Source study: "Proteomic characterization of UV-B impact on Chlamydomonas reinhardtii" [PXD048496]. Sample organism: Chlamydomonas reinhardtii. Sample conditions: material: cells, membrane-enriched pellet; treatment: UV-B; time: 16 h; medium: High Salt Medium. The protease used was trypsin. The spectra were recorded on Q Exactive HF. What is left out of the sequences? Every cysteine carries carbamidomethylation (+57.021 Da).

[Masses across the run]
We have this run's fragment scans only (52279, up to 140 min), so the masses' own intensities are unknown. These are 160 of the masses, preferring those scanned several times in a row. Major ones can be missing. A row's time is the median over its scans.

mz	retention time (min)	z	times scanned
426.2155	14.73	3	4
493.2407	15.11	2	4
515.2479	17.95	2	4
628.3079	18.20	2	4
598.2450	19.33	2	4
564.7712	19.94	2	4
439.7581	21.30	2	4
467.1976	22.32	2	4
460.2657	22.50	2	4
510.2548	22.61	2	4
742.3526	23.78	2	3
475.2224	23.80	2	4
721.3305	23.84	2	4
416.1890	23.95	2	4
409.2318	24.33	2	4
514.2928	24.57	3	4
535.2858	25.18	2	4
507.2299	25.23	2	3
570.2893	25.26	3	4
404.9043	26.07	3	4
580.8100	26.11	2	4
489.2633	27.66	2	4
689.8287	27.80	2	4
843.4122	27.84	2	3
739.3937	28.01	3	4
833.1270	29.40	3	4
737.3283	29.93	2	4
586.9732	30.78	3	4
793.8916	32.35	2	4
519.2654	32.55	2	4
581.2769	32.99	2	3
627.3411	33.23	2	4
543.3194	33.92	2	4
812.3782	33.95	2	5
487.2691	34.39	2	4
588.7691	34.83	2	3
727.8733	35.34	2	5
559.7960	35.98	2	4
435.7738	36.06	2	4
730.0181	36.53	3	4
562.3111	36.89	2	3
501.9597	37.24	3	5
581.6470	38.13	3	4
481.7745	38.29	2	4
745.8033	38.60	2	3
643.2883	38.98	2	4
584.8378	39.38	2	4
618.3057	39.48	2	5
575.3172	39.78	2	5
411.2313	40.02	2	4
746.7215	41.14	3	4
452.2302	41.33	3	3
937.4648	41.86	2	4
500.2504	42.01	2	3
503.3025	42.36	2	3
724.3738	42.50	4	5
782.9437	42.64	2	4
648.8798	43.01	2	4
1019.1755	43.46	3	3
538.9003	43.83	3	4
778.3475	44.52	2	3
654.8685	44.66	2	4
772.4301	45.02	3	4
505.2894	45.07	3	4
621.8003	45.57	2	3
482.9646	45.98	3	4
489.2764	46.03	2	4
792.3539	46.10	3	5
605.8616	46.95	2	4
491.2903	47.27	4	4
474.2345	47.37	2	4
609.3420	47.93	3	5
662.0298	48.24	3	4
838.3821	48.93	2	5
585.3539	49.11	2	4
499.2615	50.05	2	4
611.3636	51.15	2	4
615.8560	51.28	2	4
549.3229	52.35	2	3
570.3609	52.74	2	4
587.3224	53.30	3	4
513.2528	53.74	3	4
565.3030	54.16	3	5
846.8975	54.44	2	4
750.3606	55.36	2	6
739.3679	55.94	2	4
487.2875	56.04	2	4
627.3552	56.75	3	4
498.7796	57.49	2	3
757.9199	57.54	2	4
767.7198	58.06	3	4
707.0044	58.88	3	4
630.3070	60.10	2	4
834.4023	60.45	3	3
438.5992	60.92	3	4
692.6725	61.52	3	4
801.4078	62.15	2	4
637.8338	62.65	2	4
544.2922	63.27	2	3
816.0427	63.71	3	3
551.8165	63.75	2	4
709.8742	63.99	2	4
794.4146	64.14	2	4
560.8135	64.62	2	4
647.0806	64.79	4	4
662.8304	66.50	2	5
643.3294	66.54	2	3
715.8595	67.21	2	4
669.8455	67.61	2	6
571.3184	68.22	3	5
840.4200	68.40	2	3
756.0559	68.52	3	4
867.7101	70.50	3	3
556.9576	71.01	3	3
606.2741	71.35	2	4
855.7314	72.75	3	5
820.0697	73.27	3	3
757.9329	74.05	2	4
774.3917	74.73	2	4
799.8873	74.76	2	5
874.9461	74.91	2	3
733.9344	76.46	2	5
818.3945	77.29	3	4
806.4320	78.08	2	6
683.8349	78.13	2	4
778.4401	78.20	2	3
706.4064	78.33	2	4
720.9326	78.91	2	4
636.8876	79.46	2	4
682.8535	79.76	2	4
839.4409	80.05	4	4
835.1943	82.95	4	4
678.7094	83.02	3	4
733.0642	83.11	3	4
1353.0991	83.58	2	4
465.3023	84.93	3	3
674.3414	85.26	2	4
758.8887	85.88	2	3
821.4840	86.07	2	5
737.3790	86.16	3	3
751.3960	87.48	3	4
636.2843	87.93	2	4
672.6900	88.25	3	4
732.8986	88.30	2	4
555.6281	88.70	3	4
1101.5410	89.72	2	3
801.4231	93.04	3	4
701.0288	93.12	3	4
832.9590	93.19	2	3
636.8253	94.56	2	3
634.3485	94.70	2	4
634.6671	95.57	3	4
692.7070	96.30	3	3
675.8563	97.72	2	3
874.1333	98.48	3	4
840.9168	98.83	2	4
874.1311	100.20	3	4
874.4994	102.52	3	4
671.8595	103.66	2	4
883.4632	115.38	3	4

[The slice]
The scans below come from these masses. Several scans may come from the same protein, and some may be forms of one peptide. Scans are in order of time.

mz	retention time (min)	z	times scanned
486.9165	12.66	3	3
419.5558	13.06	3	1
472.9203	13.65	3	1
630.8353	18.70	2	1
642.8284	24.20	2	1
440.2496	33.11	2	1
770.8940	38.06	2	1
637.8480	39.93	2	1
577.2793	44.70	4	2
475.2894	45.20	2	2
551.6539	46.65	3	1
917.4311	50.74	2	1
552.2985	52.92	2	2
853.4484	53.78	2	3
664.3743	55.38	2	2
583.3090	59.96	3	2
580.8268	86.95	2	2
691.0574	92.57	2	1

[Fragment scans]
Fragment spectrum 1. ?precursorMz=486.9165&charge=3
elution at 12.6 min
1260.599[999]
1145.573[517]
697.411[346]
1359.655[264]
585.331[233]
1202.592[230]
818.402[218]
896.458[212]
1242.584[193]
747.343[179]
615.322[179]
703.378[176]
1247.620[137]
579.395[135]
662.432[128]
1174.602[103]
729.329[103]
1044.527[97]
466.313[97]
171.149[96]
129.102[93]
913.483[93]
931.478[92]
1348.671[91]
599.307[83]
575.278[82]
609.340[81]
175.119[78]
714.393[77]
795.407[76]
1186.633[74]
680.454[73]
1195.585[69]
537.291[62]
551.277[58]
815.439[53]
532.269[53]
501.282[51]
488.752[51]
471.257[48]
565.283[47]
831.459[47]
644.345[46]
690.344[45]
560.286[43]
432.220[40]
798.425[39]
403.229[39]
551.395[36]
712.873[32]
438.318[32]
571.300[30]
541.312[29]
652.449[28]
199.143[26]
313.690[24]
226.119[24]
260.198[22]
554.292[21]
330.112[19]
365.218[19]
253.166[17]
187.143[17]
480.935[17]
Top candidate: VVDTMTDAPRPTR
Conf.: 99%
Fragment annotation:
171.15	a2
175.12	y1
199.14	b2
313.69	y5++
609.34	y5-NH3
697.41	y6
795.41	y7-NH3
896.46	y8-NH3
913.48	y8
1044.53	y9
1145.57	y10
1242.58	y11-H2O
1260.60	y11
1359.66	y12

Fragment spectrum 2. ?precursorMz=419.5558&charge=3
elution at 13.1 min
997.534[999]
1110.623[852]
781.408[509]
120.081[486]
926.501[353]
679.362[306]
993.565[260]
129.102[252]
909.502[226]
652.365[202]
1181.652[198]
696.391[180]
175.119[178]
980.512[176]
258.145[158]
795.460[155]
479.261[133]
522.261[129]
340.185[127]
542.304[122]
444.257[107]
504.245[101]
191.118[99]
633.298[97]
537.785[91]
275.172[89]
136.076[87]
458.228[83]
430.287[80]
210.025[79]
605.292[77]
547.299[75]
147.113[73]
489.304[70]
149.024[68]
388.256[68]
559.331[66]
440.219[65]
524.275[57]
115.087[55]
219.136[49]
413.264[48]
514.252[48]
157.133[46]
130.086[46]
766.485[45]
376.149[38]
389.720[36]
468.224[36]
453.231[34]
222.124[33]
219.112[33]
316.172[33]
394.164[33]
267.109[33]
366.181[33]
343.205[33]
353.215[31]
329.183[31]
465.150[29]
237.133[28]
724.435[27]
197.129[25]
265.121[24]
Top candidate: FAEKEYTIQK
Conf.: 99%
Fragment annotation:
120.08	immonium F
129.10	y1-H2O
130.09	y1-NH3
136.08	immonium Y
147.11	y1
191.12	a2
219.11	b2
258.15	y2-NH3
275.17	y2
329.18	int. AEK
388.26	y3
458.23	int. AEKE
489.30	y4
605.29	b5
652.37	y5
781.41	y6
909.50	y7
Likely co-fragmented peptide: AALAMVHEVRR, 3+, precursor 418.24. Ions: y1 175.12, y3 430.29, y4 559.33, y5 696.39, y6 795.46, y7 926.50, y8 997.53, y9 1110.62, y10 1181.65

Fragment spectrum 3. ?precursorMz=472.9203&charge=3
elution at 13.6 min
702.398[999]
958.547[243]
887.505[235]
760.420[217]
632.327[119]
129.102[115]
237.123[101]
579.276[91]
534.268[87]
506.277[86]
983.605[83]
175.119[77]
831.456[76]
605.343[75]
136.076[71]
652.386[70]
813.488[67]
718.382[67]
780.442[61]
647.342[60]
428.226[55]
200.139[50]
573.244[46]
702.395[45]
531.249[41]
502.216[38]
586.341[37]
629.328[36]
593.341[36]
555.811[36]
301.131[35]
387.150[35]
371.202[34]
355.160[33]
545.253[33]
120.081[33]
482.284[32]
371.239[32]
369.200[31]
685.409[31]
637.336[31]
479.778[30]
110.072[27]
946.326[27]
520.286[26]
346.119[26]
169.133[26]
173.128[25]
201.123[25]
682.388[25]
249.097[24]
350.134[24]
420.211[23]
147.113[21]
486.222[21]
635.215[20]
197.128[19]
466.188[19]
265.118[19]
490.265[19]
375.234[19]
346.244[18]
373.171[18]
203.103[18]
Top candidate: ACNLAGKPVMVTR
Conf.: 99%
Fragment annotation:
169.13	int. PV-CO
173.13	int. VT-CO
175.12	y1
197.13	int. PV
201.12	int. VT
346.12	b3
375.23	y3
479.78	y9++
506.28	y4
593.34	y11++
605.34	y5
702.40	y6
887.51	y8
958.55	y9

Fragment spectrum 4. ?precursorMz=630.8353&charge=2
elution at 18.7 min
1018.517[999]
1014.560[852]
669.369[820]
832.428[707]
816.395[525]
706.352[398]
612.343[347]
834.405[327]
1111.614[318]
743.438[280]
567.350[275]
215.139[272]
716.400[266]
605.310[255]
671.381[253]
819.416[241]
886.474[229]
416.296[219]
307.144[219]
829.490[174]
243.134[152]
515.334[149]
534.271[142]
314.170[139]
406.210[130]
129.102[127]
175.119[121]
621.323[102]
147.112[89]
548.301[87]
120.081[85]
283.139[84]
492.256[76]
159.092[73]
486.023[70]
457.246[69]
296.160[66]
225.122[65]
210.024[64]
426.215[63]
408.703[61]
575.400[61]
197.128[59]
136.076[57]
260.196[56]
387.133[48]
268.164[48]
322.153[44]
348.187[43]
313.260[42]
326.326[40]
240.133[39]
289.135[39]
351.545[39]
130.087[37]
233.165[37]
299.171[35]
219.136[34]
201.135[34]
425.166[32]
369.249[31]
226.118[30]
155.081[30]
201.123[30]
Top candidate: ELALQTAQVCK
Conf.: 99%
Fragment annotation:
129.10	y1-H2O
130.09	y1-NH3
147.11	y1
215.14	a2
225.12	b2-H2O
243.13	b2
296.16	b3-H2O
299.17	int. AQV
307.14	y2
314.17	b3
406.21	y3
408.70	y7-H2O++
534.27	y4
605.31	y5
706.35	y6
816.40	y7-H2O
834.41	y7
1018.52	y9

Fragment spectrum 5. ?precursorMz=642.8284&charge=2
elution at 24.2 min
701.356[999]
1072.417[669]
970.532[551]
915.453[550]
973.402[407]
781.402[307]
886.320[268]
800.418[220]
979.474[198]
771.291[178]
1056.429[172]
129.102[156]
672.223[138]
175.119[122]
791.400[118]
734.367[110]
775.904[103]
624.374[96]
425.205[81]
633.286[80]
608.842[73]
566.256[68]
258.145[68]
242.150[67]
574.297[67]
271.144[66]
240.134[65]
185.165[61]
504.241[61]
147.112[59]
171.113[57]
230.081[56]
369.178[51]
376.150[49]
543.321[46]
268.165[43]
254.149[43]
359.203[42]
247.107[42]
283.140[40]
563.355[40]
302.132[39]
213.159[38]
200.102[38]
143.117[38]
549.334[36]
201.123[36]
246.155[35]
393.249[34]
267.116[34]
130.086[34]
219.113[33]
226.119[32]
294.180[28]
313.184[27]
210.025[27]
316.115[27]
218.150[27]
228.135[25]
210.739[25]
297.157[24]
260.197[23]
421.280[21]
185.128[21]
Top candidate: [Formyl]-FAEKEYTIQK
Conf.: 40%
Also possible: another sequence or form, probability 60%
Fragment annotation:
129.10	y1-H2O
130.09	y1-NH3
147.11	y1
219.11	a2
247.11	b2
258.15	y2-NH3
376.15	b3
504.24	b4
633.29	b5
781.40	y6

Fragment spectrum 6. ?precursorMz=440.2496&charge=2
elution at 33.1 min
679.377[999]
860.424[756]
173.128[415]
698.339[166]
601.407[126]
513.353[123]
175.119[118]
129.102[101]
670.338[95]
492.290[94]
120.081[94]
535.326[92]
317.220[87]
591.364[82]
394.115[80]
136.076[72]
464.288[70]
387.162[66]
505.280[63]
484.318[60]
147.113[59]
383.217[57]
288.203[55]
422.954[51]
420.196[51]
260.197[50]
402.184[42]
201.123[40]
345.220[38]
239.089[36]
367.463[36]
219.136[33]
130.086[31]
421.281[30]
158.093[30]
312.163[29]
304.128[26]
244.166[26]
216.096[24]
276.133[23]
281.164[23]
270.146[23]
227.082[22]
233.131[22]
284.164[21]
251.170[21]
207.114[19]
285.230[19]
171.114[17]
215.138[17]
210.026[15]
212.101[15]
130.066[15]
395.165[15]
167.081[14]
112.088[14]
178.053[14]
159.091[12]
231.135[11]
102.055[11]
Top candidate: SIGSAFGLK
Conf.: 99%
Fragment annotation:
120.08	immonium F
129.10	y1-H2O
130.09	y1-NH3
147.11	y1
173.13	a2
201.12	b2
216.10	int. GSA
260.20	y2
276.13	int. AFG
317.22	y3
464.29	y4
535.33	y5
679.38	y7

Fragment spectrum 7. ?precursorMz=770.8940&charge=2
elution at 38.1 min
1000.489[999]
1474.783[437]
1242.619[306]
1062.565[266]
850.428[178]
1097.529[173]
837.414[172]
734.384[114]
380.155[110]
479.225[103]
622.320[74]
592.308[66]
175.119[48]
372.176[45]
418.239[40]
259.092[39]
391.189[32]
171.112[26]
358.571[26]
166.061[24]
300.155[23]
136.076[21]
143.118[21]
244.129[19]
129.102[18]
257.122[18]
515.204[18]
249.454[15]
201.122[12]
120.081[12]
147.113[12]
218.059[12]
Top candidate: [Formyl]-HVDVLVNNAGVYGR
Conf.: 90%
Fragment annotation:
136.08	immonium Y
166.06	b1
175.12	y1
380.16	b3
479.23	b4
592.31	b5
1062.57	y10

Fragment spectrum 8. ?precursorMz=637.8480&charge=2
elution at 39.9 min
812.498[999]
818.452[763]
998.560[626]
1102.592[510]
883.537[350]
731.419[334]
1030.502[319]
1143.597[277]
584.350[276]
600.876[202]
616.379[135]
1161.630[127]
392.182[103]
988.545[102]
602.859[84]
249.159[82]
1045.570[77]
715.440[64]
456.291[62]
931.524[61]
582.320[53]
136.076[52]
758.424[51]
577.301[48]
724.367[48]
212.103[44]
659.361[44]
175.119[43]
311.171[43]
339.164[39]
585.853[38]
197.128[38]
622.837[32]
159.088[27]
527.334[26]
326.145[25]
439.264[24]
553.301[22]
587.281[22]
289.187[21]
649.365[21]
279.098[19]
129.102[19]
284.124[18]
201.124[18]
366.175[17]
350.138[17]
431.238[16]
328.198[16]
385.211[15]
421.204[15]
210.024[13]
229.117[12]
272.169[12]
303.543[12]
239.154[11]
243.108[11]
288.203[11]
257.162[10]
Top candidate: TAGGGLSFGAPALR
Conf.: 99%
Fragment annotation:
175.12	y1
212.10	b3-H2O
243.11	int. AGGG
288.20	y2
326.15	b5-H2O
439.26	y4-NH3
456.29	y4
527.33	y5
584.35	y6
731.42	y7
818.45	y8
931.52	y9
988.55	y10
1045.57	y11
1102.59	y12
Likely co-fragmented peptide: IYDAPVGGTLLR, 2+, precursor 637.86. Ions: b3 392.18, y6 616.38, y7 715.44, y8 812.50, y9 883.54, y10 998.56, y11 1161.63

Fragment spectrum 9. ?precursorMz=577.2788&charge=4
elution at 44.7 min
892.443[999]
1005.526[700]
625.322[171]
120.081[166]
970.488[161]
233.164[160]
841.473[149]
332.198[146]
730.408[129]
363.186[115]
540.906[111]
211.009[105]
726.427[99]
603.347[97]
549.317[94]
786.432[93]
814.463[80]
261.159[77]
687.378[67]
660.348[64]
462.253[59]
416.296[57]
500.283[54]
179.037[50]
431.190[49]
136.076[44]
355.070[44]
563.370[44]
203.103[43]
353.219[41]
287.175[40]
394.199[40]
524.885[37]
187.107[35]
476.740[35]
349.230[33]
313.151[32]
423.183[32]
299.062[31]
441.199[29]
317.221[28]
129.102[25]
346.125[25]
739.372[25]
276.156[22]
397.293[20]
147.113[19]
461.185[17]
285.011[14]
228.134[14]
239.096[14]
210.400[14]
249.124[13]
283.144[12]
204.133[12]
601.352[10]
Top candidate: TEDVTNTKGNEFEDYFLKR
Conf.: 90%
Fragment annotation:
120.08	immonium F
136.08	immonium Y
203.10	a2
346.13	b3
416.30	y3
476.74	y7-H2O++
563.37	y4
726.43	y5
841.47	y6
970.49	y7

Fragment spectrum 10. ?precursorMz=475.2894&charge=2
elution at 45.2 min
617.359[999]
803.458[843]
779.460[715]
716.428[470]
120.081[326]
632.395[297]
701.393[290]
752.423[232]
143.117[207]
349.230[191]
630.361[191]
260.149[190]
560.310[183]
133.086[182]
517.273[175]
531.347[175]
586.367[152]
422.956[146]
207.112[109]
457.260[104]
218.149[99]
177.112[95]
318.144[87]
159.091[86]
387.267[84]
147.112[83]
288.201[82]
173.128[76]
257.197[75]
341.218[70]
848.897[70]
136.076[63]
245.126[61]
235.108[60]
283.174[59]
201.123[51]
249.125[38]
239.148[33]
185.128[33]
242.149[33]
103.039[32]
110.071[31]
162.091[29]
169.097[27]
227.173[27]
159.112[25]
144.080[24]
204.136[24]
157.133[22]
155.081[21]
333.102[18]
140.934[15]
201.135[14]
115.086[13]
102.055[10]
Top candidate: AVFTSLLAK
Conf.: 95%
Fragment annotation:
120.08	immonium F
143.12	a2
147.11	y1
201.12	y2-NH3
218.15	y2
531.35	y5
632.40	y6
779.46	y7
803.46	b8

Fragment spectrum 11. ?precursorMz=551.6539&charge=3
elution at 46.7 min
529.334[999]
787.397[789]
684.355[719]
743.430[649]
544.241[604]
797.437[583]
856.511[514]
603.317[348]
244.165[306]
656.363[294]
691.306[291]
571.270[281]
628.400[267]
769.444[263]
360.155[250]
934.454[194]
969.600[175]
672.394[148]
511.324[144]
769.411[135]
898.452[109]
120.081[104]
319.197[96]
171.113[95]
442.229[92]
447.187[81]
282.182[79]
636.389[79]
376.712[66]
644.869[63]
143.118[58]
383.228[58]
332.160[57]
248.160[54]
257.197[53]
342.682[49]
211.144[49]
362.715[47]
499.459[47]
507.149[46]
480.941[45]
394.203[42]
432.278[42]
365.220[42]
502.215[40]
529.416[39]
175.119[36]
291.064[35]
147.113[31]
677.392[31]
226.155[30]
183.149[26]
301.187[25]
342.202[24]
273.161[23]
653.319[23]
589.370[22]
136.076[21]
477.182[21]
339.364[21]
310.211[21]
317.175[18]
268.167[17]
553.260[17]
Top candidate: PTDKEIIIDVPLATK
Conf.: 90%
Fragment annotation:
147.11	y1
171.11	a2
183.15	int. PL-CO
211.14	int. PL
248.16	y2
282.18	int. PLA
301.19	y3-H2O
310.21	int. VPL
319.20	y3
342.20	int. IID
342.68	b6++
383.23	int. PLAT
432.28	y4
442.23	b4
511.32	y5-H2O
529.33	y5
553.26	b5-H2O
571.27	b5
628.40	y6
656.36	a6
684.36	b6
743.43	y7
769.44	y14-H2O++
797.44	b7
856.51	y8
969.60	y9

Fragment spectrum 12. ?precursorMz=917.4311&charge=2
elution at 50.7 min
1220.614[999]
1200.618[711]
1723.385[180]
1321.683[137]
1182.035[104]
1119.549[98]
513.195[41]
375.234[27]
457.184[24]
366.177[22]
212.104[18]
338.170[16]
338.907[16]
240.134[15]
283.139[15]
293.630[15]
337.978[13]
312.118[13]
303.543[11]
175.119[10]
Top candidate: DDPNATPIYEVEDISR
Conf.: 90%
Fragment annotation:
175.12	y1
212.10	int. PN
283.14	int. PNA
375.23	y3
513.20	b5
1220.61	y10

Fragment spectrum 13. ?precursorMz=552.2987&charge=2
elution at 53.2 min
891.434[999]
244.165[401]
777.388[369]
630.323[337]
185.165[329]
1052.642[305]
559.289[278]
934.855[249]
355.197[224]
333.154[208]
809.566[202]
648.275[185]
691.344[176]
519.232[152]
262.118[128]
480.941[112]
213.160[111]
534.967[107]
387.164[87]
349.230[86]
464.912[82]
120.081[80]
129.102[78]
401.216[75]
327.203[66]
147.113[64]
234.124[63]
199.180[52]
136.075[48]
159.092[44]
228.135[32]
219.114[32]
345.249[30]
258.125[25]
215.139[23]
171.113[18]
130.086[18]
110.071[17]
Top candidate: VLNFAWEPK
Conf.: 99%
Fragment annotation:
120.08	immonium F
129.10	y1-H2O
130.09	y1-NH3
147.11	y1
159.09	immonium W
185.17	a2
213.16	b2
219.11	int. FA
228.14	int. LN
234.12	int. NF-CO
244.17	y2
258.13	int. AW
262.12	int. NF
327.20	b3
333.15	int. NFA
355.20	y3-H2O
387.16	int. AWE
519.23	int. NFAW
559.29	y4
630.32	y5
777.39	y6
891.43	y7

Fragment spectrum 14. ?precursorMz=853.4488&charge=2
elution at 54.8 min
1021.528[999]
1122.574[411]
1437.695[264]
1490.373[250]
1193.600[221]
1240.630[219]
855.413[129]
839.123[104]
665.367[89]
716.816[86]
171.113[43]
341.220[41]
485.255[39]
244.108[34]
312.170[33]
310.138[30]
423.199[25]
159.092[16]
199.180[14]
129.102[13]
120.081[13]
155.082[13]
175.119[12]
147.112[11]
Top candidate: VAVGWATPTGTGFNSLK
Conf.: 90%
Fragment annotation:
120.08	immonium F
129.10	y1-H2O
147.11	y1
159.09	immonium W
171.11	b2
244.11	int. GW
665.37	y6
1021.53	y10
1122.57	y11
1193.60	y12

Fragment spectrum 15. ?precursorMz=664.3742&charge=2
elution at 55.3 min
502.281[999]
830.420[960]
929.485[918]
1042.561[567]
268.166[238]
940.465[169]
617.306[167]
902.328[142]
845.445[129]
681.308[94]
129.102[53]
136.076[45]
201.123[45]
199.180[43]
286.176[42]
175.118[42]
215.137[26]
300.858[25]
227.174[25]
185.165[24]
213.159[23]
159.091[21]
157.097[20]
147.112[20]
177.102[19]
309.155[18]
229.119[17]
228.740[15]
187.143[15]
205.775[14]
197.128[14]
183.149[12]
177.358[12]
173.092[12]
Top candidate: ATLLVNVDPVMR
Conf.: 99%
Fragment annotation:
173.09	b2
175.12	y1
185.17	int. LV-CO
187.14	int. TL-CO
197.13	int. PV
199.18	int. LL-CO
213.16	int. LV
215.14	int. TL
227.17	int. LL
268.17	b3-H2O
286.18	b3
502.28	y4
617.31	y5
830.42	y7
929.49	y8
1042.56	y9

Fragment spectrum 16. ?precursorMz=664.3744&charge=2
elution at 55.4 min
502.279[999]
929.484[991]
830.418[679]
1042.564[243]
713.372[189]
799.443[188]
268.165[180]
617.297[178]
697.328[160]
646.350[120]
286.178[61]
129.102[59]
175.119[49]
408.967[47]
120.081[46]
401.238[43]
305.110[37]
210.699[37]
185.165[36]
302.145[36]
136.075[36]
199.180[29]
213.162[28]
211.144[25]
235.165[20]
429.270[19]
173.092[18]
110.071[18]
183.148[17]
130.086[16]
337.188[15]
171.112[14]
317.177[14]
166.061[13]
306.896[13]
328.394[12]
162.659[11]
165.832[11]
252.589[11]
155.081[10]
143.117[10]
Same precursor as scan 15 and at about the same time. Shared peaks include that scan's b2, b3, y1, y4, y7, y8 and y9.
Top candidate: ATLLVNVDPVMR
Conf.: 99%
Fragment annotation:
155.08	b2-H2O
173.09	b2
175.12	y1
268.17	b3-H2O
286.18	b3
502.28	y4
830.42	y7
929.48	y8
1042.56	y9

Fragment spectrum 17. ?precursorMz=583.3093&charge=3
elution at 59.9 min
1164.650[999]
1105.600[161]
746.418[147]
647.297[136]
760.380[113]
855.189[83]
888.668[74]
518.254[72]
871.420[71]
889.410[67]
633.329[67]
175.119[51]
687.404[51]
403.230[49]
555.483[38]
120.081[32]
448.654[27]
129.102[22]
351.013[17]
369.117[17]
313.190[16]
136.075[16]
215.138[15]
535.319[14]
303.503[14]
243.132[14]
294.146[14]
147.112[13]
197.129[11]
Top candidate: FEKEVILELEDVER
Conf.: 99%
Fragment annotation:
120.08	immonium F
175.12	y1
403.23	y3
518.25	y4
633.33	b5
647.30	y5
746.42	b6
760.38	y6
871.42	y7-H2O
889.41	y7

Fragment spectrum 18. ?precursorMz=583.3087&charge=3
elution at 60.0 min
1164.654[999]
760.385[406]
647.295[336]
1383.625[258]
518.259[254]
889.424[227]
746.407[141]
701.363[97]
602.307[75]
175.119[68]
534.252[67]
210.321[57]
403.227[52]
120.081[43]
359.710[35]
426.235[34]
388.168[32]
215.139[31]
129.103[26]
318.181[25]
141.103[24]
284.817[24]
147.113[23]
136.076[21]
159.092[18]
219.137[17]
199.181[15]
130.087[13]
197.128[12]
Same precursor as scan 17 and at about the same time. The peaks in common include that scan's b6, y1, y3, y4, y5, y6 and y7.
Top candidate: FEKEVILELEDVER
Conf.: 99%
Fragment annotation:
120.08	immonium F
175.12	y1
403.23	y3
518.26	y4
534.25	b4
647.30	y5
746.41	b6
760.39	y6
889.42	y7

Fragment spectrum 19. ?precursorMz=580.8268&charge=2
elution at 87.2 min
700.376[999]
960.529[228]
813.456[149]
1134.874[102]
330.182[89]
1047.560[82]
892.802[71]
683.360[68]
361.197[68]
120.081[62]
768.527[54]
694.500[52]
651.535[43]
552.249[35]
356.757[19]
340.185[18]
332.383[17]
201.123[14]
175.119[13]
Top candidate: LSFLPIEWR
Conf.: 99%
Fragment annotation:
120.08	immonium F
175.12	y1
201.12	b2
330.18	b3-H2O
340.19	int. PIE
361.20	y2
700.38	y5
813.46	y6
960.53	y7
1047.56	y8

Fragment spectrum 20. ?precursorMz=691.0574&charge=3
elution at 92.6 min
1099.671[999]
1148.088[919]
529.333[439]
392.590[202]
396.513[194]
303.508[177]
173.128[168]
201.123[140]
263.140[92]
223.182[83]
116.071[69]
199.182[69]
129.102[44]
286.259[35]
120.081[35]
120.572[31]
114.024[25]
Top candidate: SLLSILEEDKDLSVPALTK
Conf.: 60%
Also possible: another sequence or form, probability 40%
Fragment annotation:
116.07	y2-NH3++
129.10	y1-H2O
173.13	a2
201.12	b2
529.33	y5

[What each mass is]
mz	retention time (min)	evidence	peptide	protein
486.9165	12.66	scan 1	VVDTMTDAPRPTR	Pyruvate kinase (A0A2K3E3L1)
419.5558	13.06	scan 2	FAEKEYTIQK	Eukaryotic translation initiation factor 3 subunit B (A8IRV6)
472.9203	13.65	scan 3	ACNLAGKPVMVTR	Pyruvate kinase (A0A2K3E3L1)
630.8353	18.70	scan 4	ELALQTAQVCK	RNA helicase (A8IT25)
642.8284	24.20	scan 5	[Formyl]-FAEKEYTIQK (only a guess)	Eukaryotic translation initiation factor 3 subunit B (A8IRV6), if the peptide is right
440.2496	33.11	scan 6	SIGSAFGLK	Uncharacterized protein (A8J6H7)
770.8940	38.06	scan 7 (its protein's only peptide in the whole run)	[Formyl]-HVDVLVNNAGVYGR	Uncharacterized protein (A0A2K3D735) (rests on one peptide)
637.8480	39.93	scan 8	TAGGGLSFGAPALR	Nuclear pore protein (A0A2K3CQ27)
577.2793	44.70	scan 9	TEDVTNTKGNEFEDYFLKR	RNA helicase (A8IT25)
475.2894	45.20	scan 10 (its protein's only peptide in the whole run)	AVFTSLLAK	Uncharacterized protein (A8IX41) (rests on one peptide)
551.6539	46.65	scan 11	PTDKEIIIDVPLATK	PSAF
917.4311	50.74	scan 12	DDPNATPIYEVEDISR	PUA domain-containing protein (A0A2K3CPA9)
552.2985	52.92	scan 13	VLNFAWEPK	Eukaryotic translation initiation factor 3 subunit B (A8IRV6)
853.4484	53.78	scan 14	VAVGWATPTGTGFNSLK	LHCSR1 (or a close relative)
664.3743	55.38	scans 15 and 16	ATLLVNVDPVMR	Uncharacterized protein (A8J6H7)
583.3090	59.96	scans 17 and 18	FEKEVILELEDVER	LHCSR1
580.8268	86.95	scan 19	LSFLPIEWR	Uncharacterized protein (A8J6H7)
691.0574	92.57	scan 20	SLLSILEEDKDLSVPALTK (uncertain)	Pyruvate kinase (A0A2K3E3L1), if the peptide is right

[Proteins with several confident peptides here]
- Scans 1 and 3: 2 peptides of Pyruvate kinase (CHLRE_02g147900v5, A0A2K3E3L1). These scans cover residues 302-327 of its 606 residues. Scan 20 may belong here too.
- Scans 2 and 13: 2 peptides of Eukaryotic translation initiation factor 3 subunit B (CHLRE_03g190100v5, A8IRV6). These scans cover residues 472-480 and 692-701 of its 718 residues. Scan 5 may belong here too.
- Scans 4 and 9: 2 peptides of RNA helicase (CHLRE_04g223850v5, A8IT25). These scans cover residues 22-40 and 110-120 of its 405 residues.
- Scans 6, 15, 16 and 19: 3 peptides of Uncharacterized protein (CHLRE_17g722750v5, A8J6H7). These scans cover residues 15-32 and 150-161 of its 363 residues.
- Scans 14, 17 and 18: 2 peptides of Light-harvesting complex stress-related protein 1, chloroplastic (LHCSR1, P93664). These scans cover residues 145-161 and 224-237 of its 253 residues. 1 of the peptides could also come from a close relative.